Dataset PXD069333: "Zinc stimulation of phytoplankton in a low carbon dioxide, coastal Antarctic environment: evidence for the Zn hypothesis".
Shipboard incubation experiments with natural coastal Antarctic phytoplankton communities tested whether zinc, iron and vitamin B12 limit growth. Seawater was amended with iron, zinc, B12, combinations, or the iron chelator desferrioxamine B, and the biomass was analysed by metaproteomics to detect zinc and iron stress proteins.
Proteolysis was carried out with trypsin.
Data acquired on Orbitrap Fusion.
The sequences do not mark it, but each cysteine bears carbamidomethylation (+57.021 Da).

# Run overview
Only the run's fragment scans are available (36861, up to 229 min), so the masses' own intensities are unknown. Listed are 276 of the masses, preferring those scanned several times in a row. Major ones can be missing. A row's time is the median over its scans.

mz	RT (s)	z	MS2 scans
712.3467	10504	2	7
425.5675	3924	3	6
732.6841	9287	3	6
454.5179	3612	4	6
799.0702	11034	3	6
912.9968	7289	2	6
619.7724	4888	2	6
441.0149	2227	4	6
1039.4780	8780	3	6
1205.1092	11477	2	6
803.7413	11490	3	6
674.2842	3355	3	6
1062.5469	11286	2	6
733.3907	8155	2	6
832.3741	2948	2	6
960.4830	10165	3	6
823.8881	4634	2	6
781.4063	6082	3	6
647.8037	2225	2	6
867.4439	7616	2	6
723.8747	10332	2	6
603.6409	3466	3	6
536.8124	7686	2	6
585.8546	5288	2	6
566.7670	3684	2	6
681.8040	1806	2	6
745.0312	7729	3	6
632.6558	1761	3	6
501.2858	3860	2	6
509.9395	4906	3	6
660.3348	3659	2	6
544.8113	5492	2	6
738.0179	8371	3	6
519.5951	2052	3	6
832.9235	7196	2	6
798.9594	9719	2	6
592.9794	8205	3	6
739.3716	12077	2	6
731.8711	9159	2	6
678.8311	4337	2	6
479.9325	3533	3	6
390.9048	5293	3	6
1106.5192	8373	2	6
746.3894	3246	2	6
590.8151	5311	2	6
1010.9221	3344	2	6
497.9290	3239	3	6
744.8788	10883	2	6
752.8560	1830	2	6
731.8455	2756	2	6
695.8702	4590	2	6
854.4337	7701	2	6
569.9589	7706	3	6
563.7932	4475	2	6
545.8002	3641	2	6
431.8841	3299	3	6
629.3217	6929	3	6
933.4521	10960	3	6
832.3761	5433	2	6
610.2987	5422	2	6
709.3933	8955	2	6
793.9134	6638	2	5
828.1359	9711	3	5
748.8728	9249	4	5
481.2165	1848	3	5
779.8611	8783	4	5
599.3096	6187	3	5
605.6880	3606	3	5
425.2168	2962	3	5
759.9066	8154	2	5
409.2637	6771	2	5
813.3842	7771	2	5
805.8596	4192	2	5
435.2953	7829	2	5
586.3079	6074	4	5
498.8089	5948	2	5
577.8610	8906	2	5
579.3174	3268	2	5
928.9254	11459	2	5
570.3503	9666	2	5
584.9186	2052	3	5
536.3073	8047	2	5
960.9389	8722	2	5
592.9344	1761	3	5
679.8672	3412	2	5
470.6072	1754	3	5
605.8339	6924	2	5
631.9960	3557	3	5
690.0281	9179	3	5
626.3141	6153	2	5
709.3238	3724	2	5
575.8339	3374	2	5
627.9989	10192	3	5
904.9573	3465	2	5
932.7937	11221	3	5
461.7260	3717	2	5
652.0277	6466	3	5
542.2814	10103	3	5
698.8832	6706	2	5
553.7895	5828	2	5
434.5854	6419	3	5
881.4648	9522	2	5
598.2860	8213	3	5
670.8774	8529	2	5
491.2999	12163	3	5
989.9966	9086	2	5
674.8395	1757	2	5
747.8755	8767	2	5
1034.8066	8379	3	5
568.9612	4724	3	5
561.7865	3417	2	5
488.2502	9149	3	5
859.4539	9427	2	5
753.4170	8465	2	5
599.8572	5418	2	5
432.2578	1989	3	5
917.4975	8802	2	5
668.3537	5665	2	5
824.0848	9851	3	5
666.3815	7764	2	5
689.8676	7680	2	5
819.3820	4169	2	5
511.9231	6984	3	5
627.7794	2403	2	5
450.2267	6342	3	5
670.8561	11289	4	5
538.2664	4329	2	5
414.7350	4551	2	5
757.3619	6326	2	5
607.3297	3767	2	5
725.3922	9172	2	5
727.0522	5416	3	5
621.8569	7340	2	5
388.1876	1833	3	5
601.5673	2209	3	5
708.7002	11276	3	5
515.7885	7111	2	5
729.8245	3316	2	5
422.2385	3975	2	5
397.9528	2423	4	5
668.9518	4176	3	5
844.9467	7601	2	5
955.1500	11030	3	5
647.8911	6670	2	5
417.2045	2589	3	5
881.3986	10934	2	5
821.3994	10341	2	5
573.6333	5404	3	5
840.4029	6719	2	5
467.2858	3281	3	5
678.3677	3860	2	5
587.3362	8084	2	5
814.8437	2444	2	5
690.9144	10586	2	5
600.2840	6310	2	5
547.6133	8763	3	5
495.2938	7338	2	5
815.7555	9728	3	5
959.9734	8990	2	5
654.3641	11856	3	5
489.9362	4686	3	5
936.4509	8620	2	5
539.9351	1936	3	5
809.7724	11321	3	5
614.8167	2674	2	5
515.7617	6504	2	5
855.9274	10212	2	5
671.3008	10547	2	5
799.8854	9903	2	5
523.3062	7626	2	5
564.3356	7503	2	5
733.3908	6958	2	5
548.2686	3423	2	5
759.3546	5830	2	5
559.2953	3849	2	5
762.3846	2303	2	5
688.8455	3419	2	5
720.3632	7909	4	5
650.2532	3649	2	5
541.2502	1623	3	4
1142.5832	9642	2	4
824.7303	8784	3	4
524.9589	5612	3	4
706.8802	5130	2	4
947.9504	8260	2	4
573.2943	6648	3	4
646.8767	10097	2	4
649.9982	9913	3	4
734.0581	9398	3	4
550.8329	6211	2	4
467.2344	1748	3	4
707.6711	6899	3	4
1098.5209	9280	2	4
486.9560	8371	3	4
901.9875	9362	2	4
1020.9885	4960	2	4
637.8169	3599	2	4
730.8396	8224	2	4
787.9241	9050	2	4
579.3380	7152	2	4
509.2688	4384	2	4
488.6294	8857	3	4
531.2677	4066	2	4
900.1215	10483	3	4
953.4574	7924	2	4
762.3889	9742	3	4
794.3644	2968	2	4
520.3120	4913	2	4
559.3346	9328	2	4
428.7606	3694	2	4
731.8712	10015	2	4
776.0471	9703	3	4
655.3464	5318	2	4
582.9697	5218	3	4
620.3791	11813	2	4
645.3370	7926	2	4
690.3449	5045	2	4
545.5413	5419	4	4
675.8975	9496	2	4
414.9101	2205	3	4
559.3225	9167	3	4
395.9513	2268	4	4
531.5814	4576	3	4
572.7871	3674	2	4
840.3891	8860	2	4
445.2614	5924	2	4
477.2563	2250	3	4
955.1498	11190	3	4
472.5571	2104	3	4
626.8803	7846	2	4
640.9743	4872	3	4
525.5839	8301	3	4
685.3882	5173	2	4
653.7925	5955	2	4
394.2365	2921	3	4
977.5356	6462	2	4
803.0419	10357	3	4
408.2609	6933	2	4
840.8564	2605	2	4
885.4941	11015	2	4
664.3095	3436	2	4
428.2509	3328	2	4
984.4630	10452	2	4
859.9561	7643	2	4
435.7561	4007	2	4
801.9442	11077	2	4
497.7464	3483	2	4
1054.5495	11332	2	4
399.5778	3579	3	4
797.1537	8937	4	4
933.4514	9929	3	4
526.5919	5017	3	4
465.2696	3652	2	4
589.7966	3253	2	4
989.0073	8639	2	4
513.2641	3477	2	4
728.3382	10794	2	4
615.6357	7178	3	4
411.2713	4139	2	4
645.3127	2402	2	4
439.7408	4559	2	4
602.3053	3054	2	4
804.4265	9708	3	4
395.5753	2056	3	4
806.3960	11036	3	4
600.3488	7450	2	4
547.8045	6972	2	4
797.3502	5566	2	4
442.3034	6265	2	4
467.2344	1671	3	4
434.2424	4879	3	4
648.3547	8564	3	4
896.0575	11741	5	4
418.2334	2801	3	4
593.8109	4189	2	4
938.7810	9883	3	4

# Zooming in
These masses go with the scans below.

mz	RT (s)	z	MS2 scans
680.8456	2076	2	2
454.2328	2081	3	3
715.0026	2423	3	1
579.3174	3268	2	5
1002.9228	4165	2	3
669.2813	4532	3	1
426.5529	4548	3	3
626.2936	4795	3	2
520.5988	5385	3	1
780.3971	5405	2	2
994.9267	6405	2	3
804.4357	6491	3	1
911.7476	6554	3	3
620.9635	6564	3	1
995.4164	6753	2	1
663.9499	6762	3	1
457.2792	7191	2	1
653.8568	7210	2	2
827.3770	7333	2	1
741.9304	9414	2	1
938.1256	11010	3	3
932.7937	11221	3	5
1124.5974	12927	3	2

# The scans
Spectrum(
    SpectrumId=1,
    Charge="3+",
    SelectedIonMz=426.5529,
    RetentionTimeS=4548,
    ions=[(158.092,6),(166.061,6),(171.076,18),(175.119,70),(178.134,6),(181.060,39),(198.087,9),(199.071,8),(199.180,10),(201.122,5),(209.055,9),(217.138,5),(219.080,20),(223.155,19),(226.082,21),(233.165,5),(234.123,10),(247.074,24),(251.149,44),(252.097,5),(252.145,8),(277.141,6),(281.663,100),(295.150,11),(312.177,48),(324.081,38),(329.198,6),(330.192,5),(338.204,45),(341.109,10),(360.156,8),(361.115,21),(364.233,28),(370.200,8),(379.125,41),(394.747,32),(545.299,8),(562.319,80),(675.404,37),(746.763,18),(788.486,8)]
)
Potential peptides: {"ENDMLLHLHR": 0.99}
Annotation: y1-NH3 (158.092), y1 (175.119), DM-CO internal (219.080), LH-CO internal (223.155), b2-H2O (226.082), DM internal (247.074), LH internal (251.149), y4(2+) (281.663), y2-NH3 (295.150), y2 (312.177), y5(2+) (338.204), b3-H2O (341.109), DML internal (360.156), NDM internal (361.115), LLH internal (364.233), y6(2+) (394.747), y4 (562.319), y5 (675.404), y6 (788.486)

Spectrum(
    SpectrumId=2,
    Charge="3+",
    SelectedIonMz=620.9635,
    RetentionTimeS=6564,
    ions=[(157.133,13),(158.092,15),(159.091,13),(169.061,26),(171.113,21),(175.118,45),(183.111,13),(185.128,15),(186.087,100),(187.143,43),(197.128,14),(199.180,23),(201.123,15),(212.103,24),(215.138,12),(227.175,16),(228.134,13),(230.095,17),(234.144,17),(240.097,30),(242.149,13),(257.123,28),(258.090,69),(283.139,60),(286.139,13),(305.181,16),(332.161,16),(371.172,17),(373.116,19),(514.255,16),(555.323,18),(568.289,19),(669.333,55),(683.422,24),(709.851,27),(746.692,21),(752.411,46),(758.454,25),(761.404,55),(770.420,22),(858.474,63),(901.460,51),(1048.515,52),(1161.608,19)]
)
Potential peptides: {"ANAADPCLFMSQHLASK": 0.99}
Annotation: a2 (158.092), b2-NH3 (169.061), b2 (186.087), y4-NH3(2+) (201.123), y2 (234.144), b3-NH3 (240.097), b3 (257.123), y3 (305.181), PCL internal (371.172), DPC internal (373.116), y5 (555.323), y12(2+) (709.851), y7-H2O (752.411), y7 (770.420), y8 (901.460), y9 (1048.515), y10 (1161.608)

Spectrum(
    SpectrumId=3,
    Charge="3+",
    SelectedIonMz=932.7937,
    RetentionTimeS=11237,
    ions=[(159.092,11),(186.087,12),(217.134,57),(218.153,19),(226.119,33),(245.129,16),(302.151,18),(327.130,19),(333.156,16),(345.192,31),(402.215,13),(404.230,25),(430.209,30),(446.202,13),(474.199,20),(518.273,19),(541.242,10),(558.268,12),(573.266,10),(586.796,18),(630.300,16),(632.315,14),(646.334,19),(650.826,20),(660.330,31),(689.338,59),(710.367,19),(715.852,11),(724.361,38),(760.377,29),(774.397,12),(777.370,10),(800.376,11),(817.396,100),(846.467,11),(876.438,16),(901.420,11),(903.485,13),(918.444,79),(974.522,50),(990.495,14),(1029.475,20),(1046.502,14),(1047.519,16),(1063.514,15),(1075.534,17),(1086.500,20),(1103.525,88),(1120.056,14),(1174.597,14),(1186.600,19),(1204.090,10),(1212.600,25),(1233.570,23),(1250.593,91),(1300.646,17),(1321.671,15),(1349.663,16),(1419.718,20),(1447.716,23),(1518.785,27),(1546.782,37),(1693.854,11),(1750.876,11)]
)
Potential peptides: {"AGPFGQLFRPDNFVFGQTGAGNNWAK": 0.99}
Annotation: imm W (159.092), GQ internal (186.087), PF-CO internal (217.134), y2 (218.153), b3 (226.119), PF internal (245.129), GPF internal (302.151), PDN internal (327.130), FGQ internal (333.156), a5 (402.215), y3 (404.230), b5 (430.209), PDNF internal (474.199), y4 (518.273), b6-NH3 (541.242), b6 (558.268), PDNFV internal (573.266), y5 (632.315), b12(2+) (650.826), y6 (689.338), b13-NH3(2+) (715.852), b13(2+) (724.361), y7 (760.377), y8-NH3 (800.376), y8 (817.396), y9-NH3 (901.420), y9 (918.444), b9 (974.522), b18(2+) (990.495), y10-NH3 (1029.475), y10 (1046.502), y19(2+) (1063.514), y11-NH3 (1086.500), y11 (1103.525), y20(2+) (1120.056), b11 (1186.600), y22-NH3(2+) (1204.090), y22(2+) (1212.600), y12-NH3 (1233.570), y12 (1250.593), b12 (1300.646), y13 (1349.663), a13 (1419.718), b13 (1447.716), a14 (1518.785), b14 (1546.782), b15 (1693.854), b16 (1750.876)

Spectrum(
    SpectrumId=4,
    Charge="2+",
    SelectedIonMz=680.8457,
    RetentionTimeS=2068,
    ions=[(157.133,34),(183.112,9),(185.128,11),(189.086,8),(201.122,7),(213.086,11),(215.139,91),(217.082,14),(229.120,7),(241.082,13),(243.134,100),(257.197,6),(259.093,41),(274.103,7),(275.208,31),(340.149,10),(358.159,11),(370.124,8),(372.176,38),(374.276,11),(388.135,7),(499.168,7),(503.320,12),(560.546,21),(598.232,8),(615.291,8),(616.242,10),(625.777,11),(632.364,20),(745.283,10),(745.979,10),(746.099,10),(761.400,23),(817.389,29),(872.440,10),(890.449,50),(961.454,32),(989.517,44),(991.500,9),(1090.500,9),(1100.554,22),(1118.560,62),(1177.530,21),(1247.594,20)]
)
Potential peptides: {"IEEVEEEEVKK": 0.99}
Annotation: EV-CO internal (201.122), a2 (215.139), EV internal (229.120), EE-H2O internal (241.082), b2 (243.134), y2-H2O (257.197), EE internal (259.093), y2 (275.208), EEV-H2O internal (340.149), EEV internal (358.159), EEE-H2O internal (370.124), b3 (372.176), y3 (374.276), EEE internal (388.135), y4 (503.320), y10-H2O(2+) (615.291), y5 (632.364), y6 (761.400), y7-H2O (872.440), y7 (890.449), y8 (989.517), y9-H2O (1100.554), y9 (1118.560), y10 (1247.594)

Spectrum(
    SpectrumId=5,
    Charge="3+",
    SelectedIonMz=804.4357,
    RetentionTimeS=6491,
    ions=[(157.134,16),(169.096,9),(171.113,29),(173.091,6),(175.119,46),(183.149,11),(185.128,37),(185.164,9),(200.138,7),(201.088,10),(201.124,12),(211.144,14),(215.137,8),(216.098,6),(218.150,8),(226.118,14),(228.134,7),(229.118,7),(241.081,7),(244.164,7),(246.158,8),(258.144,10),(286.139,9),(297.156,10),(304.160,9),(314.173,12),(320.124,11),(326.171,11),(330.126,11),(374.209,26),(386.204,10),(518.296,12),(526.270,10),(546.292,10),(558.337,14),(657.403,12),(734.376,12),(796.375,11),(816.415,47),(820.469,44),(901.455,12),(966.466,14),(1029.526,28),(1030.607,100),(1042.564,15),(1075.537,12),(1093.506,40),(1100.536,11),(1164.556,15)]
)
Potential peptides: {"AVSEM(+15.99)NGHILANKPLYVALAQR": 0.90}
Annotation: b2 (171.113), y1 (175.119), b3 (258.144), y3 (374.209), y5 (558.337), y6 (657.403), y7 (820.469), y9 (1030.607)

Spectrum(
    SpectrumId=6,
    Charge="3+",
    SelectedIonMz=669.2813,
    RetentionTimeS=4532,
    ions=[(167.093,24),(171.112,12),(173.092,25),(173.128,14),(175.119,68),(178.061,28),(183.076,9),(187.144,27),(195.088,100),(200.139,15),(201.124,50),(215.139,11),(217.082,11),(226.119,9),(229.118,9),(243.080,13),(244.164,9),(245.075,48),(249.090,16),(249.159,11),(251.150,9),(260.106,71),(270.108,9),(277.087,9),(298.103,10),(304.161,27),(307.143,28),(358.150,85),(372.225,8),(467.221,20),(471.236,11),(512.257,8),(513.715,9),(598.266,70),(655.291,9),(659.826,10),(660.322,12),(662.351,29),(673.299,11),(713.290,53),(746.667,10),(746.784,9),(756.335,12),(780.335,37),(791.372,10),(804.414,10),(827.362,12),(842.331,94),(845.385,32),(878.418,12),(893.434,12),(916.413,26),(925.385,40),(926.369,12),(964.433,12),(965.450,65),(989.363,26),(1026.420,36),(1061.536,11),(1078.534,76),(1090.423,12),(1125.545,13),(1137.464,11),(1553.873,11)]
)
Potential peptides: {"GHYLN(+0.98)STAATM(+15.99)EDMYER": 0.95}
Annotation: a2 (167.093), TA internal (173.092), y1 (175.119), b2 (195.088), LN(+0.98)-CO internal (201.124), ED-CO internal (217.082), LN(+0.98) internal (229.118), ED internal (245.075), TM(+15.99) internal (249.090), M(+15.99)E internal (277.087), y2 (304.161), b3 (358.150), y3 (467.221), b4 (471.236), y4 (598.266), b6-H2O (655.291), b6 (673.299), y5 (713.290), b7-H2O (756.335), b8-H2O (827.362), y6 (842.331), b8 (845.385), b9 (916.413), y7 (989.363), y8-CH4SO (1026.420), y8 (1090.423)

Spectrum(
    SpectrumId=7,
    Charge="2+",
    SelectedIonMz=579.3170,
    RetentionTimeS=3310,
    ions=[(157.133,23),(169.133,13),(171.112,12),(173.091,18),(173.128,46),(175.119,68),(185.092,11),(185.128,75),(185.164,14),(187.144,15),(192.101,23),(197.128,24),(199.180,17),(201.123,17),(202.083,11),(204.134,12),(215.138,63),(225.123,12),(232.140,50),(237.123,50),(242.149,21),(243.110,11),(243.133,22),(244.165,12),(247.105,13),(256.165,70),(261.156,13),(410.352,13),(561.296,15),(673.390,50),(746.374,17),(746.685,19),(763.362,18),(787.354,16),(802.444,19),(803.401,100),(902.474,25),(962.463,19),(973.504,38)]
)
Potential peptides: {"IAAVGGQITDGR": 0.99}
Annotation: a2 (157.133), AV internal (171.112), y1 (175.119), b2 (185.128), IT-CO internal (187.144), IT-H2O internal (197.128), IT internal (215.138), y2 (232.140), QI internal (242.149), GGQ internal (243.110), b3 (256.165), y5 (561.296), y7 (746.374), y8 (803.401), y9 (902.474), y10 (973.504)

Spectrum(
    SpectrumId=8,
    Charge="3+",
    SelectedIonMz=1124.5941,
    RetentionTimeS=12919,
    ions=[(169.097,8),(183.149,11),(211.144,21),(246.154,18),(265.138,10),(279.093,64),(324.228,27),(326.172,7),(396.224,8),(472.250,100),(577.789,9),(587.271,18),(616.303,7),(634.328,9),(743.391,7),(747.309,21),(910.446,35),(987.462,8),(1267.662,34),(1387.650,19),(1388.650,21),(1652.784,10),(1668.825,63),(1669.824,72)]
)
Potential peptides: no reliable match

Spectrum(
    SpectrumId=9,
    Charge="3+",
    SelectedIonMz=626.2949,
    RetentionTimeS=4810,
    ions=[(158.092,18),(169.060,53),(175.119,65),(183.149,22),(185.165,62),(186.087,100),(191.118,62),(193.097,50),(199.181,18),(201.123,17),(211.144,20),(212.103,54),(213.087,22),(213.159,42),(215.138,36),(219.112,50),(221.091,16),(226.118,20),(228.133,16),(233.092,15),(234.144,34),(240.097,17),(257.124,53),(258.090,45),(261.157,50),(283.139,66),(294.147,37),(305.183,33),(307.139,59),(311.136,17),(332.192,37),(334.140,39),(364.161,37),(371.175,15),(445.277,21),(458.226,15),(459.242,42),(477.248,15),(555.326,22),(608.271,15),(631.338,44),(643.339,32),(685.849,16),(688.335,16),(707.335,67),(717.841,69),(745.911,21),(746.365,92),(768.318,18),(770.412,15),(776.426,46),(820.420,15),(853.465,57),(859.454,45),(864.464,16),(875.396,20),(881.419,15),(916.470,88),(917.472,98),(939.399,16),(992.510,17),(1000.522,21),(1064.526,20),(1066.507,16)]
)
Relative to scan 2, the neutral mass is about 15.99 Da heavier. The peaks in common include that scan's b2, b3, y2, y3, y5 and y7. Shifted by that mass, divided by the ion's charge: that scan's y9 to 1064.526, y12(2+) to 717.841.
Potential peptides: {"ANAADPCLFM(+15.99)SQHLASK": 0.99}
Annotation: a2 (158.092), b2-NH3 (169.060), b2 (186.087), y4-NH3(2+) (201.123), y2 (234.144), b3-NH3 (240.097), b3 (257.124), y3 (305.183), b4-NH3 (311.136), PCL internal (371.175), y5 (555.326), y12-CH4SO(2+) (685.849), y12(2+) (717.841), y7 (770.412), y9-CH4SO (1000.522), y9 (1064.526)

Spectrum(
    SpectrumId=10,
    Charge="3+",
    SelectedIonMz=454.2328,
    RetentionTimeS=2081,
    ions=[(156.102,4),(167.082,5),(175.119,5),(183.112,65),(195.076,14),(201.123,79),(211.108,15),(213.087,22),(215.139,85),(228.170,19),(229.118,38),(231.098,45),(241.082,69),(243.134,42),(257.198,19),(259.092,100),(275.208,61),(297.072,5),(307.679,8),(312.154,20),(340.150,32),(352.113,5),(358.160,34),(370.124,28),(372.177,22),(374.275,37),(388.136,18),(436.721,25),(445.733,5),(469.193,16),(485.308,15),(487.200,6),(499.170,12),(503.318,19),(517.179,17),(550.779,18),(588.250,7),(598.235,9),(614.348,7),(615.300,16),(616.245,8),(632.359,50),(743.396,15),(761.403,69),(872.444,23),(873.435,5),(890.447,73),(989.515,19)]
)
Same neutral mass as scan 4, at another charge and at about the same time. Recurring here: that scan's b3, y2, y3, y4, y5, y6, y7 and y8.
Potential peptides: {"IEEVEEEEVKK": 0.99}
Annotation: EV-CO internal (201.123), EV-H2O internal (211.108), a2 (215.139), VK internal (228.170), EV internal (229.118), EE-CO internal (231.098), EE-H2O internal (241.082), b2 (243.134), y2-H2O (257.198), EE internal (259.092), y2 (275.208), y5-H2O(2+) (307.679), EEV-H2O internal (340.150), EEV internal (358.160), EEE-H2O internal (370.124), b3 (372.177), y3 (374.275), EEE internal (388.136), y7-H2O(2+) (436.721), y4-H2O (485.308), EEVE internal (487.200), y4 (503.318), EEEE internal (517.179), y9-H2O(2+) (550.779), y5-H2O (614.348), y10-H2O(2+) (615.300), y5 (632.359), y6-H2O (743.396), y6 (761.403), y7-H2O (872.444), y7 (890.447), y8 (989.515)

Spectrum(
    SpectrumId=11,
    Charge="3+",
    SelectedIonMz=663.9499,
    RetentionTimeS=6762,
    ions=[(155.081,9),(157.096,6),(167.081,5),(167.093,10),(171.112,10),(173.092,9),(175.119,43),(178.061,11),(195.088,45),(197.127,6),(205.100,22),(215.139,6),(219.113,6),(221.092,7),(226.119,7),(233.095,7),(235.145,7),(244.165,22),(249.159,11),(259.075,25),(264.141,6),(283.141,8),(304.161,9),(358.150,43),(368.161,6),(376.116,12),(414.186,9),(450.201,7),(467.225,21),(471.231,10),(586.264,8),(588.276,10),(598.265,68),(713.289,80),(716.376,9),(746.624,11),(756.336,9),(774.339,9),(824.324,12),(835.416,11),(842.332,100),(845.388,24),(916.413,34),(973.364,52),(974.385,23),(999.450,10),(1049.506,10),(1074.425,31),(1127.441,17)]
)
Compared with scan 6, this peptide measures about 15.99 Da lighter. The peaks in common include scan 6's b8, b9, y1, y2, y3, y4, y5 and y6. Moved by the same mass: that scan's y7 to 973.364, y8 to 1074.425.
Potential peptides: {"GHYLN(+0.98)STAATMEDMYER": 0.98}
Annotation: TA-H2O internal (155.081), a2 (167.093), TA internal (173.092), y1 (175.119), b2 (195.088), TM-CO internal (205.100), TM internal (233.095), y2 (304.161), b3 (358.150), MED internal (376.116), b8-H2O(2+) (414.186), y3-NH3 (450.201), y3 (467.225), b4 (471.231), b5 (586.264), y4 (598.265), y5 (713.289), b7-H2O (756.336), b7 (774.339), y6-H2O (824.324), y6 (842.332), b8 (845.388), b9 (916.413), y7 (973.364), b10-H2O (999.450), y8 (1074.425), y9-H2O (1127.441)

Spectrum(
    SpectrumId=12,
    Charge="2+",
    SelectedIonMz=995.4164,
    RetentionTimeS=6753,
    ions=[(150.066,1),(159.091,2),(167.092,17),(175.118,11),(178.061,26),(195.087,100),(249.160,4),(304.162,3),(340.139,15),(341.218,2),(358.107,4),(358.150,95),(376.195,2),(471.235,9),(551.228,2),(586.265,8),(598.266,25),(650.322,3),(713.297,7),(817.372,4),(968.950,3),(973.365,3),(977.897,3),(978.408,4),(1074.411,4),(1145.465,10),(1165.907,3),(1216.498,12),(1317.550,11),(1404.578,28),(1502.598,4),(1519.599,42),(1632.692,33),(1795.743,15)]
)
The same neutral mass as scan 11, at another charge and at about the same time. Shared peaks include that scan's b4, b5, y1, y2, y4, y5, y7 and y8.
Potential peptides: {"GHYLN(+0.98)STAATMEDMYER": 0.99}
Annotation: a2 (167.092), y1 (175.118), b2 (195.087), y2 (304.162), b3-H2O (340.139), b3 (358.150), b4 (471.235), b5 (586.265), y4 (598.266), y5 (713.297), y7 (973.365), y8 (1074.411), y9 (1145.465), y10 (1216.498), y11 (1317.550), y12 (1404.578), y13-NH3 (1502.598), y13 (1519.599), y14 (1632.692), y15 (1795.743)

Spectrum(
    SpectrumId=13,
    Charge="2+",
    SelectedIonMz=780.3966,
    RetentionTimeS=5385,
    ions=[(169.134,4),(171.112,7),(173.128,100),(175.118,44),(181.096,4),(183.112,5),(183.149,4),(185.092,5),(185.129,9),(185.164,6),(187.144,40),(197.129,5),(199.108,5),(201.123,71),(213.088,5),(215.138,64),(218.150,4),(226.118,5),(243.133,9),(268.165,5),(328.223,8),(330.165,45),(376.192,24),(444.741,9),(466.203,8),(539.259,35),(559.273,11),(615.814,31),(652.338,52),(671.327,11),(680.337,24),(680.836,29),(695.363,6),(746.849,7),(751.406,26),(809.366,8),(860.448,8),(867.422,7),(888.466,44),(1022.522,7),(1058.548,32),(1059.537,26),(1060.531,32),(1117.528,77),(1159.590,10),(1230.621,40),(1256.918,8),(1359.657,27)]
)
Potential peptides: {"SIELGGDHVLYSNR": 0.99}
Annotation: LG internal (171.112), a2 (173.128), y1 (175.118), b2-H2O (183.112), b2 (201.123), IE-CO internal (215.138), IE internal (243.133), b3 (330.165), y3 (376.192), y7(2+) (444.741), y4 (539.259), y10(2+) (559.273), y11(2+) (615.814), y5 (652.338), y12-H2O(2+) (671.327), y12(2+) (680.337), y12(2+) isotope (680.836), y6 (751.406), b8 (809.366), y7 (888.466), y9 (1060.531), y10 (1117.528), y11 (1230.621), y12 (1359.657)

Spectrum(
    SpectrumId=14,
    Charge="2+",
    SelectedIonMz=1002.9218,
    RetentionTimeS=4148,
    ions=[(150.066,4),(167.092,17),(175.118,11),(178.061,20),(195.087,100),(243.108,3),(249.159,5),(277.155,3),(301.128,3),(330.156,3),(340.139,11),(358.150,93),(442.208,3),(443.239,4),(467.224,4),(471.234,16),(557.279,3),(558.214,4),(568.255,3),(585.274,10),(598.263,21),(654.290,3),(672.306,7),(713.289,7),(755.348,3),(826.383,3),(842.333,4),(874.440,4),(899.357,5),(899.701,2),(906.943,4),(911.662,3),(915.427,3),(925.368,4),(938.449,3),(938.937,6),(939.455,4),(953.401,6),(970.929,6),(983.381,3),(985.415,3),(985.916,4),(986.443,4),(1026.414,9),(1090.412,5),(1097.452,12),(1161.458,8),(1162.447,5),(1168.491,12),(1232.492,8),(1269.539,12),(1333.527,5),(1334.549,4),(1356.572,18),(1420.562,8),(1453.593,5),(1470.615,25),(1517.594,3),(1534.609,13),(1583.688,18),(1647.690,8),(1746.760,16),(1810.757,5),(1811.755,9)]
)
Against scan 6, this peptide measures about 0.99 Da lighter. The peaks in common include that scan's b3, b4, y1, y3, y4, y5, y6 and y8. Shifted by that mass: that scan's b6 to 672.306, b9 to 915.427.
Potential peptides: {"GHYLNSTAATM(+15.99)EDMYER": 0.99}
Annotation: a2 (167.092), y1 (175.118), b2 (195.087), YL-CO internal (249.159), YL internal (277.155), HY internal (301.128), a3 (330.156), b3-H2O (340.139), b3 (358.150), a4 (443.239), y3 (467.224), b4 (471.234), a5 (557.279), b5-NH3 (568.255), b5 (585.274), y4 (598.263), b6-H2O (654.290), b6 (672.306), y5 (713.289), b7-H2O (755.348), b8-H2O (826.383), y6 (842.333), b9 (915.427), y7-CH4SO (925.368), y8-CH4SO (1026.414), y8 (1090.412), y9-CH4SO (1097.452), y9 (1161.458), y10-CH4SO (1168.491), y10 (1232.492), y11-CH4SO (1269.539), y11 (1333.527), y12-CH4SO (1356.572), y12 (1420.562), y13-CH4SO (1470.615), y13-NH3 (1517.594), y13 (1534.609), y14-CH4SO (1583.688), y14 (1647.690), y15-CH4SO (1746.760), y15 (1810.757), y15 isotope (1811.755)

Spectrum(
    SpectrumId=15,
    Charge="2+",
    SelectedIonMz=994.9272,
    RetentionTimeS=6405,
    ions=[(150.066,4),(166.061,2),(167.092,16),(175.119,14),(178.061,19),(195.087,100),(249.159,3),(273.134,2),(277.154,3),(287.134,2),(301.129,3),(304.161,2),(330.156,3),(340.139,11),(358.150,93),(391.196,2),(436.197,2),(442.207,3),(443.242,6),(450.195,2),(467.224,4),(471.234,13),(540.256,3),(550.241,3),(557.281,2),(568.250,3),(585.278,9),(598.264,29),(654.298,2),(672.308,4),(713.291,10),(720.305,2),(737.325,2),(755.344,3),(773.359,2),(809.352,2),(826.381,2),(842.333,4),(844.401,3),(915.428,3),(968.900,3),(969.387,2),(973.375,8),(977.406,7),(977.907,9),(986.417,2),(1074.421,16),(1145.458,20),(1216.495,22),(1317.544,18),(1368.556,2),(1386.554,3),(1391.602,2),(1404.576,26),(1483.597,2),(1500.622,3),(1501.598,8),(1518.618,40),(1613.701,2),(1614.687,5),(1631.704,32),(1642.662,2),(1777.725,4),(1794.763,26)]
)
Against scan 12, the neutral mass is about 0.98 Da lighter. Shared peaks include that scan's y4, y5, y7, y8, y9, y10, y11 and y12. Moved by the same mass: scan 12's b5 to 585.278, y13 to 1518.618, y14 to 1631.704, y15 to 1794.763.
Potential peptides: {"GHYLNSTAATMEDMYER": 0.99}
Annotation: a2 (167.092), y1 (175.119), b2 (195.087), YL-CO internal (249.159), HY-CO internal (273.134), YL internal (277.154), y2-NH3 (287.134), HY internal (301.129), y2 (304.161), a3 (330.156), b3-H2O (340.139), b3 (358.150), YLN internal (391.196), a4 (443.242), y3-NH3 (450.195), y3 (467.224), b4 (471.234), a5 (557.281), b5-NH3 (568.250), b5 (585.278), y4 (598.264), b6-H2O (654.298), b6 (672.308), y5 (713.291), b7-H2O (755.344), b7 (773.359), b8-H2O (826.381), y6 (842.333), b8 (844.401), b9 (915.428), y7 (973.375), p-NH3(2+) (986.417), y8 (1074.421), y9 (1145.458), y10 (1216.495), y11 (1317.544), y12-H2O (1386.554), y12 (1404.576), y13-NH3 (1501.598), y13 (1518.618), y14-H2O (1613.701), y14-NH3 (1614.687), y14 (1631.704), y15-NH3 (1777.725), y15 (1794.763)

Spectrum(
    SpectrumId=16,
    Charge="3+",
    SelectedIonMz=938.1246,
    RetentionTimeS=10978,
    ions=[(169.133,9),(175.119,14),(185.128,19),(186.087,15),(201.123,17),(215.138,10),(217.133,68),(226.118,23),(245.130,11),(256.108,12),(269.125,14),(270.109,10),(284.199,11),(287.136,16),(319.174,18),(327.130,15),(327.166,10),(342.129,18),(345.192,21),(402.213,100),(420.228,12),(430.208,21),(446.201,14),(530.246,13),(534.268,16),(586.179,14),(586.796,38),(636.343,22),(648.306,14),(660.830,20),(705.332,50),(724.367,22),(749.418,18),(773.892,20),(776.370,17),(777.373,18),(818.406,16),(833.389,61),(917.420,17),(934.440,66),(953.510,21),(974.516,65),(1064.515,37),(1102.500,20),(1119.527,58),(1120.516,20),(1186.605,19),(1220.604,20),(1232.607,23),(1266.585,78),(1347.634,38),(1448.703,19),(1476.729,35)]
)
Relative to scan 3, the neutral mass is about 15.99 Da heavier. Recurring here: that scan's b3, b5, b9, b11 and b13(2+). Shifted by that mass: that scan's y3 to 420.228, y4 to 534.268, y5 to 648.306, y6 to 705.332, y7 to 776.370.
Potential peptides: {"AGPFGQLFRPDNFVFGQTGAGNNW(+15.99)AK": 0.75}
Annotation: GQ internal (186.087), y2-NH3 (201.123), PF-CO internal (217.133), b3 (226.118), PF internal (245.130), GQT-H2O internal (269.125), GQT internal (287.136), PDN internal (327.130), y3-H2O (402.213), y3 (420.228), b5 (430.208), y4 (534.268), y5 (648.306), y6 (705.332), b13(2+) (724.367), b14(2+) (773.892), y7 (776.370), b8 (818.406), y8 (833.389), y9-NH3 (917.420), y9 (934.440), b9 (974.516), y11-NH3 (1102.500), y11 (1119.527), b11 (1186.605), y22(2+) (1220.604), y12 (1266.585), y13-H2O (1347.634)

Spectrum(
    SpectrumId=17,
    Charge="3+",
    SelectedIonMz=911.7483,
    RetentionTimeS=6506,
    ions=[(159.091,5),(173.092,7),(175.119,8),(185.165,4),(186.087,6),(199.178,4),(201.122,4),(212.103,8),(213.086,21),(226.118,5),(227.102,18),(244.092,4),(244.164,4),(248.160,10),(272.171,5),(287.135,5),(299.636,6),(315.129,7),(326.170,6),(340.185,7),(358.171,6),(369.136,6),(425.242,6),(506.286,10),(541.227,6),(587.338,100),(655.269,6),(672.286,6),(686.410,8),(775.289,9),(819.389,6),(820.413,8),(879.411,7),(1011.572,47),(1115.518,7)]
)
Potential peptides: {"TANAEANPNAM(+15.99)ETDEM(+15.99)PDLVPEITK": 0.90}
Annotation: b2 (173.092), AN internal (186.087), NP internal (212.103), PD internal (213.086), PE internal (227.102), y2 (248.160), b3 (287.135), NAE internal (315.129), PDL internal (326.170), PEI internal (340.185), b4 (358.171), PDLV internal (425.242), y9(2+) (506.286), b6-NH3 (541.227), y5 (587.338), b7-NH3 (655.269), b7 (672.286), y6 (686.410), y9 (1011.572)

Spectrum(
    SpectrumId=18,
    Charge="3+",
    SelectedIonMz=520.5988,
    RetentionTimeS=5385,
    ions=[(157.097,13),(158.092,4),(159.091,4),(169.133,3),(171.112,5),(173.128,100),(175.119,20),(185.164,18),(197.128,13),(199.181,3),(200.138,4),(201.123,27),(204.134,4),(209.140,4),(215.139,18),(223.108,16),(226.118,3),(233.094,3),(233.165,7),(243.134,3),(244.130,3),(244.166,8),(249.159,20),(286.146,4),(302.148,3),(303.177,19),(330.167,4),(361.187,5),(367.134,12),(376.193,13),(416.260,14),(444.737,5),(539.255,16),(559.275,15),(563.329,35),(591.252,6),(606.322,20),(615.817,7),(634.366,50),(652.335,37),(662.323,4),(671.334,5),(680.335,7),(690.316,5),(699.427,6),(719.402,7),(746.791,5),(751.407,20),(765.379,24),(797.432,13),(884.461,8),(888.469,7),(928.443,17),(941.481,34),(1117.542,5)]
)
The same neutral mass as scan 13, at another charge and at about the same time. Shared peaks include scan 13's y5, y6, y7, y7(2+), y10, y10(2+), y11(2+) and y12(2+).
Potential peptides: {"SIELGGDHVLYSNR": 0.99}
Annotation: y1-NH3 (158.092), a2 (173.128), y1 (175.119), b2 (201.123), b3 (330.167), GGDH internal (367.134), y3 (376.193), y7(2+) (444.737), y4 (539.255), y10(2+) (559.275), y11(2+) (615.817), y5 (652.335), y12-H2O(2+) (671.334), y12(2+) (680.335), y6 (751.407), y7 (888.469), y10 (1117.542)

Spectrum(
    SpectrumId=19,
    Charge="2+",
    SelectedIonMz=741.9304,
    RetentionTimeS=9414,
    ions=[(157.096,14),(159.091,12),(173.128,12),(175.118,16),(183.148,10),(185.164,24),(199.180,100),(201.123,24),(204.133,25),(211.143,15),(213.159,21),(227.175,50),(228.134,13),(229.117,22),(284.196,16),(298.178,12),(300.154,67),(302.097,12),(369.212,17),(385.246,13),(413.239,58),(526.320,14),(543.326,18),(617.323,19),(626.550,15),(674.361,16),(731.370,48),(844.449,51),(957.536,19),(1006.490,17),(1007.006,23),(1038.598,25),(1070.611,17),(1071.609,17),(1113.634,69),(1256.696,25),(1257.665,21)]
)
Potential peptides: {"LLGELLLNGNEIGK": 0.99}
Annotation: a2 (199.180), y2 (204.133), b2 (227.175), LN internal (228.134), b3 (284.196), LGE internal (300.154), a4 (385.246), b4 (413.239), b5 (526.320), y6 (617.323), y7 (731.370), y8 (844.449), y9 (957.536), y10 (1070.611), y10 isotope (1071.609), y12 (1256.696)

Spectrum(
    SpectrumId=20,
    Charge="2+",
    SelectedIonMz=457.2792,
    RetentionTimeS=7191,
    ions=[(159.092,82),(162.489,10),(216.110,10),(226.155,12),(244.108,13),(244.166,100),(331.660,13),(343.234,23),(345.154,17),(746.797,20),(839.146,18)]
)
Potential peptides: {"GWTLIVPK": 0.98}
Annotation: imm W (159.092), a2 (216.110), y2-H2O (226.155), b2 (244.108), y2 (244.166), y3 (343.234), b3 (345.154)

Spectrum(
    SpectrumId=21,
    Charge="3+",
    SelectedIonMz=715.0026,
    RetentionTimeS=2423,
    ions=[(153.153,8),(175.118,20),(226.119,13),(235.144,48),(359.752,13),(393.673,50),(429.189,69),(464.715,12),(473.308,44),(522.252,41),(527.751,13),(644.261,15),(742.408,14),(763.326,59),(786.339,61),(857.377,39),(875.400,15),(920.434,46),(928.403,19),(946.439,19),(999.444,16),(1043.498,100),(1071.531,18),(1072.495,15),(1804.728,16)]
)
Potential peptides: {"DRDAADAAAAATPAGDDDPTKK": 0.90}
Annotation: PAG internal (226.119), b8(2+) (393.673), b9(2+) (429.189), b10(2+) (464.715), y4 (473.308), y10(2+) (522.252), b6 (644.261), b8 (786.339), b9 (857.377), y8 (875.400), b10 (928.403), y9 (946.439), b11 (999.444), y10 (1043.498)

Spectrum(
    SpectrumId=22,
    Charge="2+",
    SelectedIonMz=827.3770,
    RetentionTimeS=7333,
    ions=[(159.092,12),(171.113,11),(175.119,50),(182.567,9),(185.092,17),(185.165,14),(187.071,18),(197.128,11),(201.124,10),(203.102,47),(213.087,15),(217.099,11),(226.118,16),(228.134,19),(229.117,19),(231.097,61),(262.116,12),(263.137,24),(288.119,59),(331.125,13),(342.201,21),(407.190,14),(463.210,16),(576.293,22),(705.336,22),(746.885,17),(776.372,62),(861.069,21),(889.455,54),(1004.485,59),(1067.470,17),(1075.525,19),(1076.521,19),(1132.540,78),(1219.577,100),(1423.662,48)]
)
Potential peptides: {"TEGFSGADLAELCQR": 0.99}
Annotation: y1 (175.119), EG internal (187.071), DL-CO internal (201.124), a2 (203.102), b2-H2O (213.087), DL internal (229.117), b2 (231.097), b3 (288.119), SGAD internal (331.125), y3 (463.210), y4 (576.293), y5 (705.336), y6 (776.372), y7 (889.455), y8 (1004.485), y9 (1075.525), y9 isotope (1076.521), y10 (1132.540), y11 (1219.577), y13 (1423.662)

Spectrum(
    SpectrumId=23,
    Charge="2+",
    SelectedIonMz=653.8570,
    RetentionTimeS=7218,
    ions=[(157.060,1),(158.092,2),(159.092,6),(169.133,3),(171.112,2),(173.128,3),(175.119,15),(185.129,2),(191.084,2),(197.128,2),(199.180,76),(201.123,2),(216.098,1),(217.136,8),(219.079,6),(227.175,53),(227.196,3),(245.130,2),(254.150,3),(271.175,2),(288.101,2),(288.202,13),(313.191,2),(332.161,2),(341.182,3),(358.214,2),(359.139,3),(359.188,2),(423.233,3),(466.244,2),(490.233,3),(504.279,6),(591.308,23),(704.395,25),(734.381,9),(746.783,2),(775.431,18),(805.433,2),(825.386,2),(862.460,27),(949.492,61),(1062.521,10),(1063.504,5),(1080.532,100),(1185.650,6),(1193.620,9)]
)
Potential peptides: {"IIMSSALSSELR": 0.99}
Annotation: y1-NH3 (158.092), LS-CO internal (173.128), y1 (175.119), AL internal (185.129), MS-CO internal (191.084), a2 (199.180), LS internal (201.123), IM-CO internal (217.136), MS internal (219.079), b2 (227.175), IM internal (245.130), y2-NH3 (271.175), y2 (288.202), IMS internal (332.161), b3 (358.214), y9-H2O(2+) (466.244), y4 (504.279), y5 (591.308), y6 (704.395), y7 (775.431), y8 (862.460), y9 (949.492), y10-H2O (1062.521), y10-NH3 (1063.504), y10 (1080.532), y11 (1193.620)

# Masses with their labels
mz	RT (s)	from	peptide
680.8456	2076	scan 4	IEEVEEEEVKK
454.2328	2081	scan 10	IEEVEEEEVKK
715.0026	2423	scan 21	DRDAADAAAAATPAGDDDPTKK
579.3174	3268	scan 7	IAAVGGQITDGR
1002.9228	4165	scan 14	GHYLNSTAATM(+15.99)EDMYER
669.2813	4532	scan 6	GHYLN(+0.98)STAATM(+15.99)EDMYER
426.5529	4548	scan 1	ENDMLLHLHR
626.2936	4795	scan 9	ANAADPCLFM(+15.99)SQHLASK
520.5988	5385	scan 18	SIELGGDHVLYSNR
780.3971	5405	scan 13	SIELGGDHVLYSNR
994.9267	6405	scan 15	GHYLNSTAATMEDMYER
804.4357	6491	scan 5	AVSEM(+15.99)NGHILANKPLYVALAQR
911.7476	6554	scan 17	TANAEANPNAM(+15.99)ETDEM(+15.99)PDLVPEITK
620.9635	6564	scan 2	ANAADPCLFMSQHLASK
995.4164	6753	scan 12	GHYLN(+0.98)STAATMEDMYER
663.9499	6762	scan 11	GHYLN(+0.98)STAATMEDMYER
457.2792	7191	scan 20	GWTLIVPK
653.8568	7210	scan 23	IIMSSALSSELR
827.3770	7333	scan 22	TEGFSGADLAELCQR
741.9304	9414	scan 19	LLGELLLNGNEIGK
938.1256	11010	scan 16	AGPFGQLFRPDNFVFGQTGAGNNW(+15.99)AK (uncertain)
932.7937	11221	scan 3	AGPFGQLFRPDNFVFGQTGAGNNWAK
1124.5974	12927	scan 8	unknown